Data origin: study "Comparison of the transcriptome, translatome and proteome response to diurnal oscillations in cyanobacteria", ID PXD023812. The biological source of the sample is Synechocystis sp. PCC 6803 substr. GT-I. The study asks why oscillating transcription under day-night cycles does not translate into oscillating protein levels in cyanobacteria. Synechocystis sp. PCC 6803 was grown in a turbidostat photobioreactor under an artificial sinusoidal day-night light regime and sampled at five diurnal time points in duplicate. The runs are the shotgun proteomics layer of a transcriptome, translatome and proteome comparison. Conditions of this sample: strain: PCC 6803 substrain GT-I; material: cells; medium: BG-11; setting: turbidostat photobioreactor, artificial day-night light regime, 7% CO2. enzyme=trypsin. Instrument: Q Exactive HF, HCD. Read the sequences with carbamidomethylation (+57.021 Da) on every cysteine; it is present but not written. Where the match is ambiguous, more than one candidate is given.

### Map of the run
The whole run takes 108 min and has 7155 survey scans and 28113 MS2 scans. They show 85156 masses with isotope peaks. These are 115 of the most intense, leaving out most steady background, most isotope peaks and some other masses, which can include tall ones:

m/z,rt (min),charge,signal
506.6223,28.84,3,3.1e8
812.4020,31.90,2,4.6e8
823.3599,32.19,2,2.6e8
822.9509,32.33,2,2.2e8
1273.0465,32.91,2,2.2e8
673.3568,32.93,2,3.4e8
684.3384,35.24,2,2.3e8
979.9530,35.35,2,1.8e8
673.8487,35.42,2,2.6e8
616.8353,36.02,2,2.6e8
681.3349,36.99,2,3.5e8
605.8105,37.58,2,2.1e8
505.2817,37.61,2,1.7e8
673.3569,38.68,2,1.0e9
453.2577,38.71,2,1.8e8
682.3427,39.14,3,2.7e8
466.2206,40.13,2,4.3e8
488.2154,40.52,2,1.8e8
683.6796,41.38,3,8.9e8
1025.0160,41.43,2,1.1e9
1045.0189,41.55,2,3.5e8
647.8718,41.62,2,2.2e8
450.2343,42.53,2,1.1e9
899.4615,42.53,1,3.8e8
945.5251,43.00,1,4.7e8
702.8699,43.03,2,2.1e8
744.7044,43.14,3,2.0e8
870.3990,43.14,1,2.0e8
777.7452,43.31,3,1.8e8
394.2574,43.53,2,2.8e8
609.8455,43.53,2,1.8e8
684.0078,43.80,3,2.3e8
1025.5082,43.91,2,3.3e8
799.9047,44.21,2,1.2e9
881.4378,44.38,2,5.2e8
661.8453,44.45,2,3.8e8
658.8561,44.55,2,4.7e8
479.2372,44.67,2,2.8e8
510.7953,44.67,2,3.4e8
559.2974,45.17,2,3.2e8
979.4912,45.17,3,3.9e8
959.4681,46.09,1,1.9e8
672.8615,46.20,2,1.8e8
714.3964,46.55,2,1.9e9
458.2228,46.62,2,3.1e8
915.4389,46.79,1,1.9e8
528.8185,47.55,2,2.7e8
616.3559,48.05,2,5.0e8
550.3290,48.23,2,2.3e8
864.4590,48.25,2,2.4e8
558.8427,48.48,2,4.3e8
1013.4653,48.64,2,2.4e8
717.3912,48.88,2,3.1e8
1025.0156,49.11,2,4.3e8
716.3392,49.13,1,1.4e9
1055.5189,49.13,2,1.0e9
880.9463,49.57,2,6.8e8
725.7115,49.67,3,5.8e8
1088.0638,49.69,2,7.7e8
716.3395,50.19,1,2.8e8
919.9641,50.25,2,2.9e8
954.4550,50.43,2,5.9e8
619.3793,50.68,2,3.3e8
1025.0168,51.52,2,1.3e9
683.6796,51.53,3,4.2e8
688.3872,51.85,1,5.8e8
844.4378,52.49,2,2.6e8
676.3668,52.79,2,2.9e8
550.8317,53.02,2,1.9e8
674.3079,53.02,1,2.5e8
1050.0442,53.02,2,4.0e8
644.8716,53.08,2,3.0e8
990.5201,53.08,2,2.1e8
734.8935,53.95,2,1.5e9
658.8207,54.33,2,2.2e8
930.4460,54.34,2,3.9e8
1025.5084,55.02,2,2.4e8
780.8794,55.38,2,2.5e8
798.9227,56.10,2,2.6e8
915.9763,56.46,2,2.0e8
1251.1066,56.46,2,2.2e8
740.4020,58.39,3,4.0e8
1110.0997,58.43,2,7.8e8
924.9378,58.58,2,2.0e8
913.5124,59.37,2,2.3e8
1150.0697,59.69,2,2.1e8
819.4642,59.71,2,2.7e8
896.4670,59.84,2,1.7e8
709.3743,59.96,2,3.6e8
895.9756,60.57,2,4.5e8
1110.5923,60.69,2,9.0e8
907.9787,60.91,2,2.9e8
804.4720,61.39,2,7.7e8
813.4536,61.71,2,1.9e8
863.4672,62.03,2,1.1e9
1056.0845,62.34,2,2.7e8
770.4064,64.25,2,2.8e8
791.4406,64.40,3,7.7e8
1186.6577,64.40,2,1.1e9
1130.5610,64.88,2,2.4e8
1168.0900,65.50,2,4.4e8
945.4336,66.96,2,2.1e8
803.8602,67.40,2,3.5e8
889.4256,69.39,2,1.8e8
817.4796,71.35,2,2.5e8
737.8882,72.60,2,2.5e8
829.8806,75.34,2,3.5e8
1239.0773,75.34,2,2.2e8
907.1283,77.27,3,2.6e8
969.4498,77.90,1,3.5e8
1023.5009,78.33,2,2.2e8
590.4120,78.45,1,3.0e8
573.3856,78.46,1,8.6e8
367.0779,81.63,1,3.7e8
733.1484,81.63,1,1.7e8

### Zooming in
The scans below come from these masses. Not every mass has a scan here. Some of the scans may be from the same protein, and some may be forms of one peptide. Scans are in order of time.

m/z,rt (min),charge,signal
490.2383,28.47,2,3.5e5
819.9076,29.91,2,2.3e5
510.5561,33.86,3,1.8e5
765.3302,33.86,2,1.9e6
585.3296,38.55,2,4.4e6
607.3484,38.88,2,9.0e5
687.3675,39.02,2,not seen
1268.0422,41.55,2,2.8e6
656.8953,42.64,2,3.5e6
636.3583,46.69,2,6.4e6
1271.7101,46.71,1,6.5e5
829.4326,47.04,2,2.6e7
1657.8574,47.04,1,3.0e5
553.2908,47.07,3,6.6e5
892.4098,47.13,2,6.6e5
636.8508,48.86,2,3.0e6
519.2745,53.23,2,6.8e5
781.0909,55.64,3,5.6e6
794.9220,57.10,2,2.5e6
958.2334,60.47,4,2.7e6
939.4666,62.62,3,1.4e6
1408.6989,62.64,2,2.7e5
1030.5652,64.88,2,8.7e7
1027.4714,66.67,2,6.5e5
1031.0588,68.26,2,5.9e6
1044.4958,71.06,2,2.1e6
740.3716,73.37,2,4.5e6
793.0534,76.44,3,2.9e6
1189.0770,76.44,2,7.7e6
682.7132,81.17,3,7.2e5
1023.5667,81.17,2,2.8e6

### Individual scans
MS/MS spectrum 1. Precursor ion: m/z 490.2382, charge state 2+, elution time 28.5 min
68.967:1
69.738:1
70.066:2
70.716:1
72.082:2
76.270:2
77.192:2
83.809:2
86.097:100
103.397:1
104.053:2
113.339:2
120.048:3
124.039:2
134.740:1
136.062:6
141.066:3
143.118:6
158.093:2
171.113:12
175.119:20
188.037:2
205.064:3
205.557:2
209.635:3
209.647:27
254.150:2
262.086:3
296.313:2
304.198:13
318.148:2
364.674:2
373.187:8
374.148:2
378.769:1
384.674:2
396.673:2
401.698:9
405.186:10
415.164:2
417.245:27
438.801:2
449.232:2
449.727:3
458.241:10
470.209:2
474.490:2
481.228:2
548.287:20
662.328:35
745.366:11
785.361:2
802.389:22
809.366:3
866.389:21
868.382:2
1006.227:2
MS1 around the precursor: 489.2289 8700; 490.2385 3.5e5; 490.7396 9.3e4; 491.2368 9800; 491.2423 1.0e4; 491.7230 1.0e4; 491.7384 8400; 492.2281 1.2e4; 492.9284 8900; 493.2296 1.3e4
Match: LGM[Oxidation]NMIER (0.99)
Assigned peaks:
- y(1), 175.119
- y(3), 417.245
- y(4), 548.287
- y(5), 662.328
- y(6), 809.366
- y(6)^2, 405.186
- y(7), 866.389
- b(2), 171.113
- b(3), 318.148
- y(1)-17, 158.093
- y(6)-64, 745.366
- y(6)-64^2, 373.187
- y(6)-17^2, 396.673
- y(7)-64, 802.389
- b(3)-64, 254.150
- b(4)-17, 415.164
- a(2), 143.118
- precursor-64^2, 458.241
- precursor-18^2, 481.228
- internal GM[Oxidation], 205.064
- internal M[Oxidation]N, 262.086
- immonium L/I, 86.097
- immonium M, 104.053

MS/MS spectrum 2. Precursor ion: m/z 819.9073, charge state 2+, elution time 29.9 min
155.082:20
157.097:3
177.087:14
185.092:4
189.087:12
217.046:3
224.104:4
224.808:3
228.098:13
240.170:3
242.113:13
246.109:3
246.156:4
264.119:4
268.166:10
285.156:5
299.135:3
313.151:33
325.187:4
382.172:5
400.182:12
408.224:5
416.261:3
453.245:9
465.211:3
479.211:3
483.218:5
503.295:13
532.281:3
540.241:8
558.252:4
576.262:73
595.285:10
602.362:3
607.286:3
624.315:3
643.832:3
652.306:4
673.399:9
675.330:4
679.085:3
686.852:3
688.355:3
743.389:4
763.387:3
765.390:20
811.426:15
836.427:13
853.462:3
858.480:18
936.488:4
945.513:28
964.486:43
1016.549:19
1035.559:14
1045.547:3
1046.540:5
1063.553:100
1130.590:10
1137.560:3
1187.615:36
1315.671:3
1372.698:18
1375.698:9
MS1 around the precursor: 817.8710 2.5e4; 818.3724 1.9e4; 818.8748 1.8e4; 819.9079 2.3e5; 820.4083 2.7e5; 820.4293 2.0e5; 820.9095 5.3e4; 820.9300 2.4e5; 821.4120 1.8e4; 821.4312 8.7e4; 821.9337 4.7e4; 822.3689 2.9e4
Match: LESGAHGIAQVPSGASTG (0.99)
Assigned peaks:
- y(2), 177.087
- y(3), 264.119
- y(6), 479.211
- y(7), 576.262
- y(8), 675.330
- b(6), 595.285
- b(7), 652.306
- b(8), 765.390
- b(9), 836.427
- b(10), 964.486
- b(11), 1063.553
- b(11)^2, 532.281
- b(15), 1375.698
- b(15)^2, 688.355
- y(3)-18, 246.109
- y(7)-18, 558.252
- b(11)-18, 1045.547
- b(14)-18^2, 643.832
- a(7), 624.315
- a(10), 936.488
- a(11), 1035.559
- internal PS-28, 157.097
- internal PS, 185.092
- internal ST, 189.087
- internal PSG-18, 224.104
- internal PSG, 242.113
- internal PSGA, 313.151
- internal QVP, 325.187
- internal PSGAS, 400.182

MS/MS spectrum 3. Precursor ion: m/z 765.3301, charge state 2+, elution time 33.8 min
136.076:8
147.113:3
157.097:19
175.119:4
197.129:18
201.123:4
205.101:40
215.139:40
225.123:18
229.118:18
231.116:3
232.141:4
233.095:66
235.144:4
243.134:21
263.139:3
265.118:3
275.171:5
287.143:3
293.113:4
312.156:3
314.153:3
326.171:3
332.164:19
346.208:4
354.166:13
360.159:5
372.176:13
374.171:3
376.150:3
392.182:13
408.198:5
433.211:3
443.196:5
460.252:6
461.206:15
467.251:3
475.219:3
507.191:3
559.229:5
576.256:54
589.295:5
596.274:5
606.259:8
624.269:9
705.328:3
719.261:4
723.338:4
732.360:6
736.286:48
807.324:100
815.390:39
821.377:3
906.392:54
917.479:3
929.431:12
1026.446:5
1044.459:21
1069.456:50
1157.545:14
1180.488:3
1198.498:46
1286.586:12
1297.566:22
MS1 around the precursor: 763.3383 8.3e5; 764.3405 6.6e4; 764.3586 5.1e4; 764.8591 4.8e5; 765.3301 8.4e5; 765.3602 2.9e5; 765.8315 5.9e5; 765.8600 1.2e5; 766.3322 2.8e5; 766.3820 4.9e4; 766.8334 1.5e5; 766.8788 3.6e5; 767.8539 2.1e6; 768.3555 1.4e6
Match: TMVEYVACPSCGR (0.99)
Assigned peaks:
- y(1), 175.119
- y(2), 232.141
- y(5), 576.256
- y(6), 736.286
- y(7), 807.324
- y(8), 906.392
- y(9), 1069.456
- y(10), 1198.498
- y(11), 1297.566
- b(2), 233.095
- b(3), 332.164
- b(4), 461.206
- b(5), 624.269
- b(6), 723.338
- y(5)-17, 559.229
- y(6)-17, 719.261
- y(10)-18, 1180.488
- b(3)-18, 314.153
- b(4)-18, 443.196
- b(5)-18, 606.259
- b(6)-18, 705.328
- a(2), 205.101
- a(4), 433.211
- a(5), 596.274
- internal VE-28, 201.123
- internal VE, 229.118
- internal MV, 231.116
- internal YV-28, 235.144
- internal YV, 263.139
- internal EY-28, 265.118
- internal EY, 293.113
- internal MVE, 360.159
- internal VEY-18, 374.171
- internal VEY, 392.182
- immonium Y, 136.076

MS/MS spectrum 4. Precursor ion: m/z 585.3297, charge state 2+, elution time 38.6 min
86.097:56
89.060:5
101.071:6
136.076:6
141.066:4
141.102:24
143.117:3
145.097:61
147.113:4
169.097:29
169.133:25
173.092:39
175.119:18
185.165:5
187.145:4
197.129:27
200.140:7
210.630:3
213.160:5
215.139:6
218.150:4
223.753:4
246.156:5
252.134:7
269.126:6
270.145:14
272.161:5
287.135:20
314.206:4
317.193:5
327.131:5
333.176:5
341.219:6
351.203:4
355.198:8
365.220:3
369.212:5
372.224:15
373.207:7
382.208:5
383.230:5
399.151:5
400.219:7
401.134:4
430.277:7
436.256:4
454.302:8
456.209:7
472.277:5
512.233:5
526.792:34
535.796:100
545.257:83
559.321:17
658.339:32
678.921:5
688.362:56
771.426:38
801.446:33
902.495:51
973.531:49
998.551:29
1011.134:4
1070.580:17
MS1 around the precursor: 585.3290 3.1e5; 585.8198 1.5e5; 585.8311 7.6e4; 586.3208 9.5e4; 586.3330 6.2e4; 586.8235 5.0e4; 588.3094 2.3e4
Match: VPATIEEIAAR (0.99)
Assigned peaks:
- y(1), 175.119
- y(2), 246.156
- y(3), 317.193
- y(4), 430.277
- y(5), 559.321
- y(6), 688.362
- y(7), 801.446
- y(8), 902.495
- y(9), 973.531
- y(10), 1070.580
- y(10)^2, 535.796
- b(2), 197.129
- b(4), 369.212
- y(10)-18^2, 526.792
- b(4)-18, 351.203
- a(2), 169.133
- a(4), 341.219
- internal PA-28, 141.102
- internal AT-28, 145.097
- internal PA, 169.097
- internal AT, 173.092
- internal TI-28, 187.145
- internal TI, 215.139
- internal PAT-18, 252.134
- internal PAT, 270.145
- internal PATI, 383.230
- immonium L/I, 86.097

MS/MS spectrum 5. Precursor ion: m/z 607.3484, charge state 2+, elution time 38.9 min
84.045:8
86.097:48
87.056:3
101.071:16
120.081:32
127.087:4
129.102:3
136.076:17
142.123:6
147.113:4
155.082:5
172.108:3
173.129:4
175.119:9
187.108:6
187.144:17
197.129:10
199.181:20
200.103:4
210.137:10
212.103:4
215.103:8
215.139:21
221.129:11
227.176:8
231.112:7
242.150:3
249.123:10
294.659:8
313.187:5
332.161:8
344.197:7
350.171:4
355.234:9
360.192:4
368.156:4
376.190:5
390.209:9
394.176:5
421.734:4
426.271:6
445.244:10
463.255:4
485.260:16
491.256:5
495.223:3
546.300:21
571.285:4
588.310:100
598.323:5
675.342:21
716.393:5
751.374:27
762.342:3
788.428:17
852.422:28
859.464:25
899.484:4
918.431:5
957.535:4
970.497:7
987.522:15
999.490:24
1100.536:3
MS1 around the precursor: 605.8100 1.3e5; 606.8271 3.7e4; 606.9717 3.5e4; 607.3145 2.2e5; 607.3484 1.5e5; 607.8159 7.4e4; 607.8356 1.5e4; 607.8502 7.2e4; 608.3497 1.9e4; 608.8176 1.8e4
Match: LLQALEGVSQR (0.99)
Assigned peaks:
- y(1), 175.119
- y(3), 390.209
- y(5), 546.300
- y(6), 675.342
- y(7), 788.428
- y(8), 859.464
- y(9), 987.522
- b(2), 227.176
- b(3), 355.234
- b(4), 426.271
- y(9)-17, 970.497
- y(9)-18^2, 485.260
- a(2), 199.181
- internal LQA, 313.187
- immonium E-18, 84.045
- immonium L/I, 86.097
- immonium Q, 101.071
Another precursor seems to contribute: LTFTYPASTGR, 2+, precursor 607.31. Ions: b(2) 215.139, b(4) 463.255, y(5) 491.256, y(6) 588.310, y(7) 751.374, y(8) 852.422, y(9) 999.490, y(10) 1100.536

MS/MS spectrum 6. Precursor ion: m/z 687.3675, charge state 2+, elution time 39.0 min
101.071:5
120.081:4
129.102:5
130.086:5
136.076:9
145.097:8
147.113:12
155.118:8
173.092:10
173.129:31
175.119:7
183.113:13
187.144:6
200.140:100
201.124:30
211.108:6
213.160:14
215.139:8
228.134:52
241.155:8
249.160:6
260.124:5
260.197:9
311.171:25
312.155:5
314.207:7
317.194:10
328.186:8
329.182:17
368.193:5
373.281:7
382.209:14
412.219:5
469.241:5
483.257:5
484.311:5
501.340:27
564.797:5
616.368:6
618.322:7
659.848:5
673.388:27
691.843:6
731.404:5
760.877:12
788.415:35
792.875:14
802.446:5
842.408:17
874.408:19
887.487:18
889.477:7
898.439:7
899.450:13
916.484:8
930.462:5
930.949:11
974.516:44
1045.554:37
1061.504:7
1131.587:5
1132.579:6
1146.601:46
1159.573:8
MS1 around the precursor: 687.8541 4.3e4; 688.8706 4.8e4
Match: NLTASVDGN[Deamidated]QILK (0.98)
Assigned peaks:
- y(1), 147.113
- y(2), 260.197
- y(3), 373.281
- y(4), 501.340
- y(5), 616.368
- y(6), 673.388
- y(7), 788.415
- y(8), 887.487
- y(9), 974.516
- y(10), 1045.554
- y(11), 1146.601
- b(2), 228.134
- b(3), 329.182
- y(1)-18, 129.102
- y(1)-17, 130.086
- y(4)-17, 484.311
- y(11)-18^2, 564.797
- b(2)-17, 211.108
- b(3)-18, 311.171
- b(3)-17, 312.155
- b(4)-18, 382.209
- b(5)-18, 469.241
- a(2), 200.140
- internal TA-28, 145.097
- internal TA, 173.092
- internal LT-28, 187.144
- internal LT, 215.139
- internal TAS, 260.124
- immonium Q, 101.071

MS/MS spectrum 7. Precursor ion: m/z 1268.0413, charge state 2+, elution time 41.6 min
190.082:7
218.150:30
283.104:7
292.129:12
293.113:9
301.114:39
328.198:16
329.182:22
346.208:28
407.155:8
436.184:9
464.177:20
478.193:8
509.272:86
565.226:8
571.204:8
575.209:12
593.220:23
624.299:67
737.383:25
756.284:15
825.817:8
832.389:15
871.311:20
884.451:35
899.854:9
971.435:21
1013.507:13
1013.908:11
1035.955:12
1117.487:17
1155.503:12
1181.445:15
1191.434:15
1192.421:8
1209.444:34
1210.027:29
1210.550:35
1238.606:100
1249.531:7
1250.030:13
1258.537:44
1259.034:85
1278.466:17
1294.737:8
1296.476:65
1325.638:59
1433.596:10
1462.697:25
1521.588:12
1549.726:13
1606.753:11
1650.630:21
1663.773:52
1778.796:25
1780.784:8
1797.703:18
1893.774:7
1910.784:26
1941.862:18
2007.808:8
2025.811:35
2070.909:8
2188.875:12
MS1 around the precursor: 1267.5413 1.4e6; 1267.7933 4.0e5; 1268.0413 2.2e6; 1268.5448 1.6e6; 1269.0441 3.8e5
Match: N[Deamidated]GQYEYDGGSHSPQEFIDYQAK via the M+1 peak (0.90)
Assigned peaks:
- y(2), 218.150
- y(3), 346.208
- y(4), 509.272
- y(5), 624.299
- y(6), 737.383
- y(7), 884.451
- y(10), 1238.606
- y(11), 1325.638
- y(12), 1462.697
- y(13), 1549.726
- y(14), 1606.753
- y(15), 1663.773
- y(15)^2, 832.389
- y(16), 1778.796
- y(17), 1941.862
- y(17)^2, 971.435
- y(18), 2070.909
- y(18)^2, 1035.955
- y(19)^2, 1117.487
- y(21)^2, 1210.027
- b(3), 301.114
- b(4), 464.177
- b(5), 593.220
- b(6), 756.284
- b(7), 871.311
- b(11), 1209.444
- b(12), 1296.476
- b(14), 1521.588
- b(15), 1650.630
- b(15)^2, 825.817
- b(16), 1797.703
- b(17), 1910.784
- b(18), 2025.811
- b(19), 2188.875
- y(3)-18, 328.198
- y(3)-17, 329.182
- b(3)-18, 283.104
- b(5)-18, 575.209
- b(11)-18, 1191.434
- b(11)-17, 1192.421
- b(12)-18, 1278.466
- b(18)-18, 2007.808
- a(4), 436.184
- a(5), 565.226
- a(11), 1181.445
- precursor-18^2, 1258.537
- precursor-17^2, 1259.034
- internal QY, 292.129
- internal YE, 293.113
- internal DYQ, 407.155
- internal GQYE, 478.193
- internal YEYD, 571.204

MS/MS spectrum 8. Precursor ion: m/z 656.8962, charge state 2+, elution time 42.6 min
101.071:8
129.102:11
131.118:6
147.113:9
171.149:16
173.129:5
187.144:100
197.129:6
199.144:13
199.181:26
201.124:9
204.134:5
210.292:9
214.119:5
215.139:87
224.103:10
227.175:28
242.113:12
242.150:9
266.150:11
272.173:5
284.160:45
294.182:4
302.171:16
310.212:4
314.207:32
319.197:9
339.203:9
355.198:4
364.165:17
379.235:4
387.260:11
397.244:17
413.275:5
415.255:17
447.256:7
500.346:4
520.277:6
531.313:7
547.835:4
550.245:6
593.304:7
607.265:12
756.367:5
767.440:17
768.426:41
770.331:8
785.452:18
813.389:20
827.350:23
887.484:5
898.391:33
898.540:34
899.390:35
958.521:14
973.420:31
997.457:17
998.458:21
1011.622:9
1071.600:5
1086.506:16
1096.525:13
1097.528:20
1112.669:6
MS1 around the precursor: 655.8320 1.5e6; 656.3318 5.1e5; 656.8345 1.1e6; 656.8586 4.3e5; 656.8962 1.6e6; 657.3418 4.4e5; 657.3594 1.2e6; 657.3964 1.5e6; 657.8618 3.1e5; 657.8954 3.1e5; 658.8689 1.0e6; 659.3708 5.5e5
Match: LSTLIQPLQTAK (0.99)
Assigned peaks:
- y(1), 147.113
- y(3), 319.197
- y(4), 447.256
- y(7), 785.452
- y(8), 898.540
- y(9), 1011.622
- y(10), 1112.669
- b(2), 201.124
- b(3), 302.171
- b(4), 415.255
- y(1)-18, 129.102
- y(7)-18, 767.440
- y(7)-17, 768.426
- y(10)-18^2, 547.835
- b(3)-18, 284.160
- b(4)-18, 397.244
- a(2), 173.129
- a(4), 387.260
- internal IQP, 339.203
- immonium Q, 101.071
Another precursor seems to contribute: TIVVAGYGWCGK, 2+, precursor 655.83. Ions: y(2) 204.134, b(2) 215.139, b(3) 314.207, y(3) 364.165, b(4) 413.275, y(4) 550.245, y(5) 607.265, y(6) 770.331, y(7) 827.350, y(8) 898.391, y(9) 997.457, y(10) 1096.525

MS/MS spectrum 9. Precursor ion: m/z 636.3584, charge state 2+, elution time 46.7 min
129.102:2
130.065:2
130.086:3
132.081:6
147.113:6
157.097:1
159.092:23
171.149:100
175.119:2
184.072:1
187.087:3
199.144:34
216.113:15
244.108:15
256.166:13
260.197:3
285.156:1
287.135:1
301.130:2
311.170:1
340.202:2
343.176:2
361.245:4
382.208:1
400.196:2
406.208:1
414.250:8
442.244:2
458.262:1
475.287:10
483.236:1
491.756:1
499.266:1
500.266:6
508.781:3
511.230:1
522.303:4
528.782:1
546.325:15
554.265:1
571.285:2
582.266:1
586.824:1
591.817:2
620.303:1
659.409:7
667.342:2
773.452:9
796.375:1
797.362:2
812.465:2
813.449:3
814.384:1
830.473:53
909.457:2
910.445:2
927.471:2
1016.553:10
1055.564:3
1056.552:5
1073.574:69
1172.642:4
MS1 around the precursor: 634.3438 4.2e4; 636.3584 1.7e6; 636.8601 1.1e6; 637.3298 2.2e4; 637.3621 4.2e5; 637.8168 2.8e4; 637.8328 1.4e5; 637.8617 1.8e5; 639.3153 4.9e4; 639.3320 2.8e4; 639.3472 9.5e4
Match: VVGWGNLANTIK (0.99)
Assigned peaks:
- y(1), 147.113
- y(2), 260.197
- y(3), 361.245
- y(4), 475.287
- y(5), 546.325
- y(6), 659.409
- y(7), 773.452
- y(8), 830.473
- y(9), 1016.553
- y(9)^2, 508.781
- y(10), 1073.574
- y(11), 1172.642
- y(11)^2, 586.824
- b(2), 199.144
- b(3), 256.166
- b(4), 442.244
- b(5), 499.266
- y(1)-18, 129.102
- y(1)-17, 130.086
- y(4)-17, 458.262
- y(8)-18, 812.465
- y(8)-17, 813.449
- y(9)-17^2, 500.266
- y(10)-18, 1055.564
- y(10)-17, 1056.552
- y(10)-17^2, 528.782
- a(2), 171.149
- a(4), 414.250
- internal VG, 157.097
- internal GW-28, 216.113
- internal GW, 244.108
- internal GNL, 285.156
- internal ANT, 287.135
- internal GWG, 301.130
- internal VGW, 343.176
- internal VGWG, 400.196
- immonium W, 159.092

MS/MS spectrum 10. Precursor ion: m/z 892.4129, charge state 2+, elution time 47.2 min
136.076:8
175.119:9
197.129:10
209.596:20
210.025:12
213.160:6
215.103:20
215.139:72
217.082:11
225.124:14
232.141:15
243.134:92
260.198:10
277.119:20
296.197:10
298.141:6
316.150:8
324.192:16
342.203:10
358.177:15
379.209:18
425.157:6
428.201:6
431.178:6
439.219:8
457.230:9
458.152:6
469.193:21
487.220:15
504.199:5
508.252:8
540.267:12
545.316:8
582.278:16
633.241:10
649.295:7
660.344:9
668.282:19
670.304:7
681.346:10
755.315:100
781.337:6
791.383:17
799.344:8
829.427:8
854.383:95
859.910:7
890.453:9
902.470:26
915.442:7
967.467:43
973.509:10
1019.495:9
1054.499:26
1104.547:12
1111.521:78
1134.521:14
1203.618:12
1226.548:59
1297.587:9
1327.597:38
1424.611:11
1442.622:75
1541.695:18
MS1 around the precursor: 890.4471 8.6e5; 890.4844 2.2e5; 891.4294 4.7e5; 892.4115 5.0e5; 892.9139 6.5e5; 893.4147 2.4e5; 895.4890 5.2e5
Match: ELVDTDGSIVSCEFGR (0.99)
Assigned peaks:
- y(1), 175.119
- y(2), 232.141
- y(3), 379.209
- y(4), 508.252
- y(5), 668.282
- y(6), 755.315
- y(7), 854.383
- y(8), 967.467
- y(9), 1054.499
- y(10), 1111.521
- y(11), 1226.548
- y(12), 1327.597
- y(13), 1442.622
- y(14), 1541.695
- b(2), 243.134
- b(3), 342.203
- b(4), 457.230
- y(13)-18, 1424.611
- b(2)-18, 225.124
- b(3)-18, 324.192
- b(4)-18, 439.219
- b(5)-18, 540.267
- b(8)-18, 799.344
- a(2), 215.139
- internal LV, 213.160
- internal VD, 215.103
- internal DT, 217.082
- internal EF, 277.119
- internal VDT-18, 298.141
- internal VDT, 316.150
- internal VDTD, 431.178

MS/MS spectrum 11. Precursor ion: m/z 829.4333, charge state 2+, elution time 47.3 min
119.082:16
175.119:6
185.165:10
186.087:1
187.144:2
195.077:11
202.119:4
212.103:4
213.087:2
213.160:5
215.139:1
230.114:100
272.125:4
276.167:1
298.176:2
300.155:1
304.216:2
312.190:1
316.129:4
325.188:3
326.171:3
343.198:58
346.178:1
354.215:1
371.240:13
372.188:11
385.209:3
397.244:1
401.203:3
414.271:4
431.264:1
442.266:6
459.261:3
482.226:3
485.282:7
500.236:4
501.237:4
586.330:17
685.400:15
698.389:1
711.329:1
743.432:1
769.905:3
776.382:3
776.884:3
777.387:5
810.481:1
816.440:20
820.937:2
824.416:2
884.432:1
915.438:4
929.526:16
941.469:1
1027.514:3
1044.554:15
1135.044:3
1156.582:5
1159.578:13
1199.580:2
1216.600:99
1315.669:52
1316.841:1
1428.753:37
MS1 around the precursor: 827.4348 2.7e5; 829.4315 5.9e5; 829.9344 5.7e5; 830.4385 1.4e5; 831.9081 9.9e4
Match: TQLVGDDLMVTNPVR (0.99)
Assigned peaks:
- y(1), 175.119
- y(3), 371.240
- y(4), 485.282
- y(5), 586.330
- y(6), 685.400
- y(7), 816.440
- y(8), 929.526
- y(9), 1044.554
- y(10), 1159.578
- y(11), 1216.600
- y(12), 1315.669
- y(13), 1428.753
- b(2), 230.114
- b(3), 343.198
- b(4), 442.266
- y(3)-17, 354.215
- y(11)-17, 1199.580
- y(14)-18^2, 769.905
- b(2)-18, 212.103
- b(2)-17, 213.087
- b(3)-18, 325.188
- b(3)-17, 326.171
- b(7)-18, 711.329
- b(8)-18, 824.416
- a(2), 202.119
- a(4), 414.271
- internal LV-28, 185.165
- internal LV, 213.160
- internal VGD, 272.125
- internal LVGD, 385.209

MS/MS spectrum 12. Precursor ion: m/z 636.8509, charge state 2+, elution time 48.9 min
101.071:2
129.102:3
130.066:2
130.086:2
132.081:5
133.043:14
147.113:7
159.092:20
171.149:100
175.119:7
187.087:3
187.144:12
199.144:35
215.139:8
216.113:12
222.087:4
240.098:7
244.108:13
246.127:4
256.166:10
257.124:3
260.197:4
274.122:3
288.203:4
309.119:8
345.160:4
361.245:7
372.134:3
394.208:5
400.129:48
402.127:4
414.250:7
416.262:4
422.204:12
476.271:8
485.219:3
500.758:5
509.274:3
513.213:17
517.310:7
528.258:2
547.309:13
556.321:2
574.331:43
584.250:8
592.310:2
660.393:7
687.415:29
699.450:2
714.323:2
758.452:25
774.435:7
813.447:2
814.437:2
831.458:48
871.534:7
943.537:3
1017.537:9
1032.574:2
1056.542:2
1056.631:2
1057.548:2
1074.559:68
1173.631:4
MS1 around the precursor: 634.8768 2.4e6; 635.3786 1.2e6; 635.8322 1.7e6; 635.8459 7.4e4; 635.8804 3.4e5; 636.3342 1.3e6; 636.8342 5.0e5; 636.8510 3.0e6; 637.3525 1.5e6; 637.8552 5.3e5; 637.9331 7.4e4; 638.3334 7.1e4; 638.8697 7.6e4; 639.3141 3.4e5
Compared with scan 9, this peptide measures about 0.99 Da heavier. Recurring here: scan 9's b(2), b(3), y(1), y(2) and y(3). Moved by the same mass: scan 9's y(4) to 476.271, y(5) to 547.309, y(6) to 660.393, y(7) to 774.435, y(8) to 831.458.
Match: VVGWGNLAN[Deamidated]TIK (0.99)
Assigned peaks:
- y(1), 147.113
- y(2), 260.197
- y(3), 361.245
- y(4), 476.271
- y(5), 547.309
- y(6), 660.393
- y(7), 774.435
- y(8), 831.458
- y(9), 1017.537
- y(9)^2, 509.274
- y(10), 1074.559
- y(11), 1173.631
- b(2), 199.144
- b(3), 256.166
- y(1)-18, 129.102
- y(1)-17, 130.086
- y(8)-18, 813.447
- y(8)-17, 814.437
- y(9)-17^2, 500.758
- y(10)-18, 1056.542
- a(2), 171.149
- internal TI-28, 187.144
- internal TI, 215.139
- internal GW-28, 216.113
- internal GW, 244.108
- immonium W, 159.092
- y(10)-18 13C, 1057.548

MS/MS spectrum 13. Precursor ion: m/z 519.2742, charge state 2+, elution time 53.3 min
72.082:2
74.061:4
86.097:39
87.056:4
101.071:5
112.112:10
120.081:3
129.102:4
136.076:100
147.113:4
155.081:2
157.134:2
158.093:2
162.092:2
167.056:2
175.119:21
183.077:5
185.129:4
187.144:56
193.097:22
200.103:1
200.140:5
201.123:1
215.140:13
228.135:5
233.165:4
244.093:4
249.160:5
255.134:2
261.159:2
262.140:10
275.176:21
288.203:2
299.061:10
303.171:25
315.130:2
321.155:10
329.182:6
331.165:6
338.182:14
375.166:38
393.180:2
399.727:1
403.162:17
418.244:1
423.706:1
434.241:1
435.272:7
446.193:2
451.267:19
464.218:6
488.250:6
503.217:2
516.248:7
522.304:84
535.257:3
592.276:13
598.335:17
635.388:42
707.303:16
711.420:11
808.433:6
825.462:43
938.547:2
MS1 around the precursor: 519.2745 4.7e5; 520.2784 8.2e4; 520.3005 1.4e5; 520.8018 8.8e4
Match: [Gln->pyro-Glu]-QAGYIALYR (0.99)
Assigned peaks:
- y(1), 175.119
- y(2), 338.182
- y(3), 451.267
- y(4), 522.304
- y(5), 635.388
- y(6)^2, 399.727
- b(2), 183.077
- b(4), 403.162
- b(5), 516.248
- y(1)-17, 158.093
- y(2)-17, 321.155
- y(3)-17, 434.241
- a(2), 155.081
- a(4), 375.166
- a(5), 488.250
- internal IA-28, 157.134
- internal IA, 185.129
- immonium L/I, 86.097
- immonium Q, 101.071
- immonium Y, 136.076

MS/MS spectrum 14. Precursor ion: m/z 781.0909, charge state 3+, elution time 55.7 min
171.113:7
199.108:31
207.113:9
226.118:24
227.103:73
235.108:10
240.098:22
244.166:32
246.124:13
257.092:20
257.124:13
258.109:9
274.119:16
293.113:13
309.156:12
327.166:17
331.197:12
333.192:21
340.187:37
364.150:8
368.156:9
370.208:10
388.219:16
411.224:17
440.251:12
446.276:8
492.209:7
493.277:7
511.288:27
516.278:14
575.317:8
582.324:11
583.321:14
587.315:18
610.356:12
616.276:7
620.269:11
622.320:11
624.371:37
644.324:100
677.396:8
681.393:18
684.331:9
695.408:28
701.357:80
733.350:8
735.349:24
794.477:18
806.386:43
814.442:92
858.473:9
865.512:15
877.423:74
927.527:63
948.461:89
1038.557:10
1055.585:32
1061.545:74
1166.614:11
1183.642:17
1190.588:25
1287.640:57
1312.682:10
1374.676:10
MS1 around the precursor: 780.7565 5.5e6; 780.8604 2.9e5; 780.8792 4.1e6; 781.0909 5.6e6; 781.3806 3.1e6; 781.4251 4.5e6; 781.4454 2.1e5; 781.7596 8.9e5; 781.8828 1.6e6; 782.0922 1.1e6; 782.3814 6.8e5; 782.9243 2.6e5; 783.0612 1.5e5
Match: no reliable match
A peptide near this m/z would explain some peaks: WSPELAAACELWK, 2+, precursor 780.88. Ions: b(2) 274.119, y(2) 333.192, y(3) 446.276, y(4) 575.317, b(6) 684.331, y(5) 735.349, y(6) 806.386, y(7) 877.423, y(8) 948.461, y(9) 1061.545, y(10) 1190.588, y(11) 1287.640, y(12) 1374.676

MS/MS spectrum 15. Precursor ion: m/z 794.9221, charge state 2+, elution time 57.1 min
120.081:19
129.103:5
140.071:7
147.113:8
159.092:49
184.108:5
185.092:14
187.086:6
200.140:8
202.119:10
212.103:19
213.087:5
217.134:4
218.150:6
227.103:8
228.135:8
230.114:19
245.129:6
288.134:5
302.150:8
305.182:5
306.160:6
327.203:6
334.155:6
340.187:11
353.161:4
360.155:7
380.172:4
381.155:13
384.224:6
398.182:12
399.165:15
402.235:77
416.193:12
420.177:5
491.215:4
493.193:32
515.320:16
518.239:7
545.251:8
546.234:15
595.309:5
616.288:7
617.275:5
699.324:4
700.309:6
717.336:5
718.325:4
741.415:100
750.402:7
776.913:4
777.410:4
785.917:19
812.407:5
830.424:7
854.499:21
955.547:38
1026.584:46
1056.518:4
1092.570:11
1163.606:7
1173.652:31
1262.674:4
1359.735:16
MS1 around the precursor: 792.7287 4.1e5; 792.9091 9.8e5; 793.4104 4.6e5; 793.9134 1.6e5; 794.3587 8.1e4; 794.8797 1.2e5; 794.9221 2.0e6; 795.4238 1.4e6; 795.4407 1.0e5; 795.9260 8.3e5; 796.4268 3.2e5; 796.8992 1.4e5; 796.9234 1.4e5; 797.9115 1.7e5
Match: QTWFATLPELPSAK (0.99)
Assigned peaks:
- y(1), 147.113
- y(2), 218.150
- y(3), 305.182
- y(4), 402.235
- y(5), 515.320
- y(7), 741.415
- y(8), 854.499
- y(9), 955.547
- y(10), 1026.584
- y(11), 1173.652
- y(12), 1359.735
- b(2), 230.114
- b(3), 416.193
- y(1)-18, 129.103
- y(2)-18, 200.140
- y(4)-18, 384.224
- b(2)-18, 212.103
- b(2)-17, 213.087
- b(3)-18, 398.182
- b(3)-17, 399.165
- b(4)-18, 545.251
- b(4)-17, 546.234
- b(5)-18, 616.288
- b(5)-17, 617.275
- b(6)-18, 717.336
- b(6)-17, 718.325
- b(7)-18, 830.424
- b(9)-18, 1056.518
- a(2), 202.119
- precursor-18^2, 785.917
- internal PS, 185.092
- internal PE, 227.103
- internal TW, 288.134
- internal WF-28, 306.160
- internal WF, 334.155
- internal LPE, 340.187
- internal PELPSA, 595.309
- immonium F, 120.081
- immonium W, 159.092

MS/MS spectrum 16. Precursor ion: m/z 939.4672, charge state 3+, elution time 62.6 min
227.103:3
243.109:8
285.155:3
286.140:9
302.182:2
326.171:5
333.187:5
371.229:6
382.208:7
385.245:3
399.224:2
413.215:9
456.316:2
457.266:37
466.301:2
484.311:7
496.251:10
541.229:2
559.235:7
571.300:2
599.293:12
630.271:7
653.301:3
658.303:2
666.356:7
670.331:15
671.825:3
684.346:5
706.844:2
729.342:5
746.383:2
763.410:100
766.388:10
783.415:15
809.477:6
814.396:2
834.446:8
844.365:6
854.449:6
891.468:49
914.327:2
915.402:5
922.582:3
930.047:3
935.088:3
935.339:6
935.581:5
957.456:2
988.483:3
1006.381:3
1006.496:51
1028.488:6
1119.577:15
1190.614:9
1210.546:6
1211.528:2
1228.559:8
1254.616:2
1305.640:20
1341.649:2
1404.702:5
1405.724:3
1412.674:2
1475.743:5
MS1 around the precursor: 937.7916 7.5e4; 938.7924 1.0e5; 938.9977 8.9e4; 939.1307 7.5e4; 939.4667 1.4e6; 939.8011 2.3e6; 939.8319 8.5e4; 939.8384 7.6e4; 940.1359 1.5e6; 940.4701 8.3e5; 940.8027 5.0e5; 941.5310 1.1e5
Match: AVNQWAIADDSGLAVDALDGAPGLYSAR (0.99)
Assigned peaks:
- y(3), 333.187
- y(4), 496.251
- y(6), 666.356
- y(7), 763.410
- y(7)^2, 382.208
- y(8), 834.446
- y(9), 891.468
- y(10), 1006.496
- y(11), 1119.577
- y(12), 1190.614
- y(13), 1305.640
- y(14), 1404.702
- y(15), 1475.743
- b(3), 285.155
- b(4), 413.215
- b(5), 599.293
- b(6), 670.331
- b(7), 783.415
- b(8), 854.449
- b(12), 1228.559
- b(13), 1341.649
- b(14), 1412.674
- y(7)-17, 746.383
- y(10)-18, 988.483
- b(6)-17, 653.301
- b(7)-17, 766.388
- b(12)-18, 1210.546
- b(12)-17, 1211.528
- a(5), 571.300
- internal NQ, 243.109
- internal AVD, 286.140
- internal LAVD, 399.224

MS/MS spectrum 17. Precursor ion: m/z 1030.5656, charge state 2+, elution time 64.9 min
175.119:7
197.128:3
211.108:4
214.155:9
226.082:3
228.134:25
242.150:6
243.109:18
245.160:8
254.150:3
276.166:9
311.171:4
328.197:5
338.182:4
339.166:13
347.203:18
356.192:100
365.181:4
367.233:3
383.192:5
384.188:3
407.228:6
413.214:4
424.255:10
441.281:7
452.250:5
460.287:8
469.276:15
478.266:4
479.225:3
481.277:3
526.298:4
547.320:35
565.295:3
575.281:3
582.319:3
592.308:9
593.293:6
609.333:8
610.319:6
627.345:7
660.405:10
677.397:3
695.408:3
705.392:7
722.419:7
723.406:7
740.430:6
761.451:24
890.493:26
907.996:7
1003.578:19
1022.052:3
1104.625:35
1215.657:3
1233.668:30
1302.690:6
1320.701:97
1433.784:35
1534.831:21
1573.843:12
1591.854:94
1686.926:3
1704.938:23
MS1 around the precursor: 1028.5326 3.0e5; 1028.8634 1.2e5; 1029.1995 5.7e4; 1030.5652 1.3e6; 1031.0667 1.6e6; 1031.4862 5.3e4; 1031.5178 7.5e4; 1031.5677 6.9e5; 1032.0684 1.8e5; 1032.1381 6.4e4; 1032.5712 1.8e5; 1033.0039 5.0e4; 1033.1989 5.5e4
Match: LNQIGTLSETLETISLATR (0.98)
Assigned peaks:
- y(1), 175.119
- y(2), 276.166
- y(3), 347.203
- y(4), 460.287
- y(5), 547.320
- y(6), 660.405
- y(7), 761.451
- y(8), 890.493
- y(9), 1003.578
- y(10), 1104.625
- y(11), 1233.668
- y(12), 1320.701
- y(13), 1433.784
- y(14), 1534.831
- y(15), 1591.854
- y(16), 1704.938
- b(2), 228.134
- b(3), 356.192
- b(4), 469.276
- b(5), 526.298
- b(6), 627.345
- b(7), 740.430
- y(11)-18, 1215.657
- y(12)-18, 1302.690
- y(15)-18, 1573.843
- y(16)-18, 1686.926
- y(17)-18^2, 907.996
- b(2)-17, 211.108
- b(3)-18, 338.182
- b(3)-17, 339.166
- b(4)-17, 452.250
- b(6)-18, 609.333
- b(6)-17, 610.319
- b(7)-18, 722.419
- b(7)-17, 723.406
- a(3), 328.197
- a(4), 441.281
- precursor-17^2, 1022.052
- internal QI-28, 214.155
- internal QI, 242.150
- internal NQ, 243.109
- internal NQIG, 413.214

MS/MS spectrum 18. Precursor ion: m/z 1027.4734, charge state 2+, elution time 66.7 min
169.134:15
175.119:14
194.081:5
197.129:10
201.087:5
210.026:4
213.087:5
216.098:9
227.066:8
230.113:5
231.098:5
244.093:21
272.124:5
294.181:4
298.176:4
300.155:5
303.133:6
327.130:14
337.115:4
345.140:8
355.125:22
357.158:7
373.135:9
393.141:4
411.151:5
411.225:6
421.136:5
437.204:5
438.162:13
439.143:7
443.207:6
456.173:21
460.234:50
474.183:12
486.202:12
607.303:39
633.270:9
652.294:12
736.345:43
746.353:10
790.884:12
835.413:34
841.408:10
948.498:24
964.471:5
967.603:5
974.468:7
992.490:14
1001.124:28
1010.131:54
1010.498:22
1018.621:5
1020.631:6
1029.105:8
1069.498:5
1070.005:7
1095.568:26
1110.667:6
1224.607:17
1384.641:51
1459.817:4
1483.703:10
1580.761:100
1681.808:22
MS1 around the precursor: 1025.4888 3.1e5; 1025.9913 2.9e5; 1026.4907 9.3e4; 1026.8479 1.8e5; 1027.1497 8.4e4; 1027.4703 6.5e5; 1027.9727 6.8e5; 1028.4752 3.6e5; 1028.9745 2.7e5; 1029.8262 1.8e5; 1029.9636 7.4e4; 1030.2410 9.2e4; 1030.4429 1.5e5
Match: EN[Deamidated]QTPVCEFLVEFPGMR (0.55); alternatively ENQ[Deamidated]TPVCEFLVEFPGMR (0.45)
Same sequence; the site is what is uncertain.
Assigned peaks (top candidate):
- y(1), 175.119
- y(4), 460.234
- y(5), 607.303
- y(6), 736.345
- y(7), 835.413
- y(8), 948.498
- y(9), 1095.568
- y(10), 1224.607
- y(11), 1384.641
- y(12), 1483.703
- y(13), 1580.761
- y(13)^2, 790.884
- y(14), 1681.808
- y(14)^2, 841.408
- b(3), 373.135
- b(4), 474.183
- y(4)-17, 443.207
- b(2)-18, 227.066
- b(3)-18, 355.125
- b(4)-18, 456.173
- b(6)-18, 652.294
- a(3), 345.140
- internal PV-28, 169.134
- internal PV, 197.129
- internal N[Deamidated]Q-28, 216.098
- internal QT, 230.113
- internal N[Deamidated]Q, 244.093
- internal TPV, 298.176
- internal PVC, 357.158
- internal PVCE, 486.202
- internal PVCEF, 633.270
- internal PVCEFL, 746.353

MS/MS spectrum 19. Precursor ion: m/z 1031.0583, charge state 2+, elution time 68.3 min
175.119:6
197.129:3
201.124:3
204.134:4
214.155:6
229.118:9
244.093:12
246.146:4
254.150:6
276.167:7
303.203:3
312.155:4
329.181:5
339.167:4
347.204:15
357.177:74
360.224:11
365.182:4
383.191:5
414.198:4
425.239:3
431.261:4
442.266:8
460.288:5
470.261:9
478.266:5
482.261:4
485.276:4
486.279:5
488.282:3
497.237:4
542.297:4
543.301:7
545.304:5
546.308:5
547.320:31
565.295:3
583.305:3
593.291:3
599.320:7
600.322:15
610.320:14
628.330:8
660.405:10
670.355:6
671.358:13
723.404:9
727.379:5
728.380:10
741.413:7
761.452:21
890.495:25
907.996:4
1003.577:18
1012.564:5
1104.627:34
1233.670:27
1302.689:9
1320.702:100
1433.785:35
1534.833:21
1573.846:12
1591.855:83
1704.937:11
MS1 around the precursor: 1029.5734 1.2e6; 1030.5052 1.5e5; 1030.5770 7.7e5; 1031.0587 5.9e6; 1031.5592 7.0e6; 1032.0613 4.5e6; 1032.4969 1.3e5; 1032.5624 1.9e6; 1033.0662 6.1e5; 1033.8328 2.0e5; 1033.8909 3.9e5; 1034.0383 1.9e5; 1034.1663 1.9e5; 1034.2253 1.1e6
Against scan 17, this peptide measures about 0.99 Da heavier. Recurring here: scan 17's y(9), y(10), y(11), y(12), y(13), y(14), y(15) and y(16). Moved by the same mass: that scan's b(2) to 229.118, b(3) to 357.177, b(4) to 470.261, b(6) to 628.330, b(7) to 741.413.
Match: LN[Deamidated]QIGTLSETLETISLATR (0.98)
Assigned peaks:
- y(1), 175.119
- y(2), 276.167
- y(3), 347.204
- y(4), 460.288
- y(5), 547.320
- y(6), 660.405
- y(7), 761.452
- y(8), 890.495
- y(9), 1003.577
- y(10), 1104.627
- y(11), 1233.670
- y(12), 1320.702
- y(13), 1433.785
- y(14), 1534.833
- y(15), 1591.855
- y(16), 1704.937
- b(2), 229.118
- b(3), 357.177
- b(4), 470.261
- b(6), 628.330
- b(7), 741.413
- y(12)-18, 1302.689
- y(15)-18, 1573.846
- y(17)-18^2, 907.996
- b(3)-18, 339.167
- b(6)-18, 610.320
- b(7)-18, 723.404
- a(2), 201.124
- a(3), 329.181
- a(4), 442.266
- internal N[Deamidated]Q, 244.093
- internal N[Deamidated]QIG, 414.198

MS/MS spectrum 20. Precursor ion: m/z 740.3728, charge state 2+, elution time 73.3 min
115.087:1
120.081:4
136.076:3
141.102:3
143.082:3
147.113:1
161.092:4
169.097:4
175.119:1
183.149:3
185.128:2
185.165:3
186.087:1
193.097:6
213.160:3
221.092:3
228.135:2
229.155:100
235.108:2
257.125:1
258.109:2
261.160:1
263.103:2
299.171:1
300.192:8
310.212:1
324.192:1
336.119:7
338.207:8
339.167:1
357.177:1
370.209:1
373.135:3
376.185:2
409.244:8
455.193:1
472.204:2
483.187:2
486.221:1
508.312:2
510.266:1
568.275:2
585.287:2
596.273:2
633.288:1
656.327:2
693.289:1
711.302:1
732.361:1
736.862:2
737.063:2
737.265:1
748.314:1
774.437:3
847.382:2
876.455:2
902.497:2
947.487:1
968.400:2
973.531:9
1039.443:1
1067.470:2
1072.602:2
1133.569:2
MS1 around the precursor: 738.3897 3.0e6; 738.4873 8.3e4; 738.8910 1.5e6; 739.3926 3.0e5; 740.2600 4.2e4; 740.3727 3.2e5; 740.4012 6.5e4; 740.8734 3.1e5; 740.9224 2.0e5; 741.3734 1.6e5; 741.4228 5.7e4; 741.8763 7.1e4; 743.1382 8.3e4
Match: GYDFLDEQVLAPI (0.99)
Assigned peaks:
- y(2), 229.155
- y(3), 300.192
- b(2), 221.092
- b(3), 336.119
- b(4), 483.187
- b(5), 596.273
- b(6), 711.302
- b(8), 968.400
- b(9), 1067.470
- b(6)-18, 693.289
- a(2), 193.097
- a(4), 455.193
- a(5), 568.275
- internal AP-28, 141.102
- internal AP, 169.097
- internal LA, 185.128
- internal VL-28, 185.165
- internal VL, 213.160
- internal QV, 228.135
- internal DF-28, 235.108
- internal EQ, 258.109
- internal FL, 261.160
- internal DF, 263.103
- internal EQV-18, 339.167
- internal EQV, 357.177
- internal DEQ, 373.135
- internal DFL, 376.185
- internal DEQV, 472.204
- internal LDEQ, 486.221
- immonium F, 120.081
- immonium Y, 136.076

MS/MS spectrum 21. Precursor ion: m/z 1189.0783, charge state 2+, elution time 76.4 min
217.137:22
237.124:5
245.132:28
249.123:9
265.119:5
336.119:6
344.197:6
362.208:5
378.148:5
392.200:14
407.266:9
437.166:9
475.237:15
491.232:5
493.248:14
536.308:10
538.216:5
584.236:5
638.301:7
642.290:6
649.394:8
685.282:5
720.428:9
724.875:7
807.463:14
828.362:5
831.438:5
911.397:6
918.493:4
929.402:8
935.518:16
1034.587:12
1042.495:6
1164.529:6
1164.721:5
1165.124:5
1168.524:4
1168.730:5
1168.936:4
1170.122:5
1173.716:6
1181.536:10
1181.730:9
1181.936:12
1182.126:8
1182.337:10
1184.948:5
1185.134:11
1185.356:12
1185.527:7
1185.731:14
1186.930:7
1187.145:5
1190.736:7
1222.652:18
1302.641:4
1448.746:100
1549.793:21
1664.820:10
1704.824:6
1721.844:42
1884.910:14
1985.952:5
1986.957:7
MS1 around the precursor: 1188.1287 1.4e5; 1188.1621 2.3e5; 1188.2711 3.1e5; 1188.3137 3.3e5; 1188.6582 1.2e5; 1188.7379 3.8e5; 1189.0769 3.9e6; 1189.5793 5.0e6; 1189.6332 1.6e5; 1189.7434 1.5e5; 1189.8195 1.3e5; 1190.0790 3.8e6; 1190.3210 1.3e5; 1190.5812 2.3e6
Match: MLFTYGDTPEGMVQSALEFIK (0.99)
Assigned peaks:
- y(3), 407.266
- y(4), 536.308
- y(5), 649.394
- y(6), 720.428
- y(7), 807.463
- y(8), 935.518
- y(9), 1034.587
- y(11), 1222.652
- y(13), 1448.746
- y(13)^2, 724.875
- y(14), 1549.793
- y(15), 1664.820
- y(16), 1721.844
- y(17), 1884.910
- y(18), 1985.952
- b(2), 245.132
- b(3), 392.200
- b(4), 493.248
- b(7), 828.362
- b(8), 929.402
- y(8)-17, 918.493
- y(16)-17, 1704.824
- b(4)-18, 475.237
- b(5)-18, 638.301
- b(8)-18, 911.397
- a(2), 217.137
- internal TY-28, 237.124
- internal FT, 249.123
- internal TY, 265.119
- internal YGD, 336.119
- internal LFT-18, 344.197
- internal LFT, 362.208
- internal TYGD, 437.166
- internal PEGMVQ, 642.290
- y(18) 13C, 1986.957

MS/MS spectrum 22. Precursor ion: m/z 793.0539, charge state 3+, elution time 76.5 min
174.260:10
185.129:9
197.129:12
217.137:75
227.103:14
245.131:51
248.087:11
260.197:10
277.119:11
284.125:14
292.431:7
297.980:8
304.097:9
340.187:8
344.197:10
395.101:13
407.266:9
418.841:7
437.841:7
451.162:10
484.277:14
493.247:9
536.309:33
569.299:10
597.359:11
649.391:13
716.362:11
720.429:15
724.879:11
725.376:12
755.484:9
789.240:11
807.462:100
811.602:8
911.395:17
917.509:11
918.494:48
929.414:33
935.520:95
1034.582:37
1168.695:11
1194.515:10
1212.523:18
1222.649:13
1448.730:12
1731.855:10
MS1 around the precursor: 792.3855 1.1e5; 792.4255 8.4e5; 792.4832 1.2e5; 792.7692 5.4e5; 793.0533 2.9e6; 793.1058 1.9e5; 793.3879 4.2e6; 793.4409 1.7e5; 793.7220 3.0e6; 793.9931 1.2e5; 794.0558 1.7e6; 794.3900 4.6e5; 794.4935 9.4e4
The same neutral mass as scan 21, at another charge and at about the same time. The peaks in common include that scan's y(5), y(6), y(7), y(8), y(9), y(11), y(13) and y(13)^2.
Match: MLFTYGDTPEGMVQSALEFIK (0.99)
Assigned peaks:
- y(2), 260.197
- y(3), 407.266
- y(4), 536.309
- y(5), 649.391
- y(6), 720.429
- y(7), 807.462
- y(8), 935.520
- y(9), 1034.582
- y(11), 1222.649
- y(13), 1448.730
- y(13)^2, 724.879
- b(2), 245.131
- b(4), 493.247
- b(8), 929.414
- b(11), 1212.523
- y(8)-18, 917.509
- y(8)-17, 918.494
- y(13)-17^2, 716.362
- b(8)-18, 911.395
- b(11)-18, 1194.515
- a(2), 217.137
- internal AL, 185.129
- internal PE, 227.103
- internal EF, 277.119
- internal PEG, 284.125
- y(13)^2 13C, 725.376

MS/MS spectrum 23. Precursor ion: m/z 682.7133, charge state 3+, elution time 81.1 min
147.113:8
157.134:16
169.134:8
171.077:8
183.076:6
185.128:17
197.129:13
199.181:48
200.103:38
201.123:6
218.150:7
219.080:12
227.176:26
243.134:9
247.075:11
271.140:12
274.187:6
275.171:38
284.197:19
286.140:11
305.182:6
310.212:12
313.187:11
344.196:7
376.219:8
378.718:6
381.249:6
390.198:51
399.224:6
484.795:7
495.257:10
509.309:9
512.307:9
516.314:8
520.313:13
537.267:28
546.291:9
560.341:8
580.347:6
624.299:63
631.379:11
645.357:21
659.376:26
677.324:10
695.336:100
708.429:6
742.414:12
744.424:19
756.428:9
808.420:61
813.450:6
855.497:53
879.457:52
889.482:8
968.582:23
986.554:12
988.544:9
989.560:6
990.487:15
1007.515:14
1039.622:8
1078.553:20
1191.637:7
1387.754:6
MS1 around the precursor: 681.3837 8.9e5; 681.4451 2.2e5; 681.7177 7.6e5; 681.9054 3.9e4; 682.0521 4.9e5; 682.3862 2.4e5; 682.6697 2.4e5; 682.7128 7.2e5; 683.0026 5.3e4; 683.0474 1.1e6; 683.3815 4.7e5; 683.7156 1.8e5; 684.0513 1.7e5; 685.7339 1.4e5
Match: LLGLDFPVIAQAIASFN[Deamidated]GAK (0.99)
Assigned peaks:
- y(1), 147.113
- y(2), 218.150
- y(3), 275.171
- y(4), 390.198
- y(5), 537.267
- y(6), 624.299
- y(7), 695.336
- y(8), 808.420
- y(9), 879.457
- y(10), 1007.515
- y(11), 1078.553
- y(12), 1191.637
- y(14), 1387.754
- b(2), 227.176
- b(3), 284.197
- b(5), 512.307
- b(6), 659.376
- b(7), 756.428
- b(8), 855.497
- b(9), 968.582
- b(10), 1039.622
- y(2)-17, 201.123
- y(7)-18, 677.324
- y(10)-17, 990.487
- y(10)-18^2, 495.257
- a(2), 199.181
- a(6), 631.379
- internal IA-28, 157.134
- internal PV-28, 169.134
- internal IA, 185.128
- internal PV, 197.129
- internal AQ, 200.103
- internal AQA, 271.140
- internal GLD, 286.140
- internal PVI, 310.212
- internal IAQ, 313.187
- internal FPV, 344.196
- internal PVIA, 381.249
- internal LGLD, 399.224
- internal PVIAQ, 509.309
- internal PVIAQA, 580.347

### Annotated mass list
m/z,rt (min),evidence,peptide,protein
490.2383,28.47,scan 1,LGM[Oxidation]NMIER,slr1034
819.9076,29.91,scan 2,LESGAHGIAQVPSGASTG,eno
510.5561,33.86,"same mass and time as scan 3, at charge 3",TMVEYVACPSCGR,ispG
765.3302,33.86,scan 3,TMVEYVACPSCGR,ispG
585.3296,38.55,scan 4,VPATIEEIAAR,eno
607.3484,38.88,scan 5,LLQALEGVSQR,slr0402
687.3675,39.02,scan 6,NLTASVDGN[Deamidated]QILK,slr0075
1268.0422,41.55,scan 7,N[Deamidated]GQYEYDGGSHSPQEFIDYQAK via the M+1 peak,eno
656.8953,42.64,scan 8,LSTLIQPLQTAK,Slr1024 protein (P73135)
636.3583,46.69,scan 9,VVGWGNLANTIK,slr1034
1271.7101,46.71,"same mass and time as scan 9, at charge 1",VVGWGNLANTIK,slr1034
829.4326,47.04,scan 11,TQLVGDDLMVTNPVR,eno
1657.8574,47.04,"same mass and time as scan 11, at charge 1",TQLVGDDLMVTNPVR,eno
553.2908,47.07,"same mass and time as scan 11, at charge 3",TQLVGDDLMVTNPVR,eno
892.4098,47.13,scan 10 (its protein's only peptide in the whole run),ELVDTDGSIVSCEFGR,Sll0325 protein (Q55634) (rests on one peptide)
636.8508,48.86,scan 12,VVGWGNLAN[Deamidated]TIK,slr1034
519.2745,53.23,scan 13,[Gln->pyro-Glu]-QAGYIALYR,ispG
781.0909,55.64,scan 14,unassigned,-
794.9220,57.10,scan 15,QTWFATLPELPSAK,gatB
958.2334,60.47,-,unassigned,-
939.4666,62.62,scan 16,AVNQWAIADDSGLAVDALDGAPGLYSAR,slr0402
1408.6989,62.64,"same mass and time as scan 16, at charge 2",AVNQWAIADDSGLAVDALDGAPGLYSAR,slr0402
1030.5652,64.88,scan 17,LNQIGTLSETLETISLATR,eno
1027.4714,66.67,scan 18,EN[Deamidated]QTPVCEFLVEFPGMR (site uncertain),slr1034
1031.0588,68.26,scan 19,LN[Deamidated]QIGTLSETLETISLATR,eno
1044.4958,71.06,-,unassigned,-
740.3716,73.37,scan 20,GYDFLDEQVLAPI,slr0075
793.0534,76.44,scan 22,MLFTYGDTPEGMVQSALEFIK,ispG
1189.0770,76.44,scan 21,MLFTYGDTPEGMVQSALEFIK,ispG
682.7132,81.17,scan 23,LLGLDFPVIAQAIASFN[Deamidated]GAK,murC
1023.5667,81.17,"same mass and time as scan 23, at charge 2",LLGLDFPVIAQAIASFN[Deamidated]GAK,murC

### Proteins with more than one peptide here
- Scans 1, 9, 12 and 18: 3 peptides of Thylakoid-associated single-stranded DNA-binding protein slr1034 (slr1034, P73145). These scans cover residues 21-37, 47-58 and 73-80 of its 129 residues.
- Scans 2, 4, 7, 11, 17 and 19: 5 peptides of Enolase (eno, P77972). These scans cover residues 5-15, 32-49, 257-278, 311-325 and 342-360 of its 432 residues.
- Scans 3, 13, 21 and 22: 3 peptides of 4-hydroxy-3-methylbut-2-en-1-yl diphosphate synthase (ferredoxin) (ispG, P73672). These scans cover residues 183-203, 305-317 and 365-373 of its 403 residues.
- Scans 5 and 16: 2 peptides of dITP/XTP pyrophosphatase (slr0402, P74432). These scans cover residues 58-85 and 97-107 of its 194 residues.
- Scans 6 and 20: 2 peptides of Probable ATP-dependent transporter slr0075 (slr0075, Q55791). These scans cover residues 10-22 and 244-256 of its 256 residues.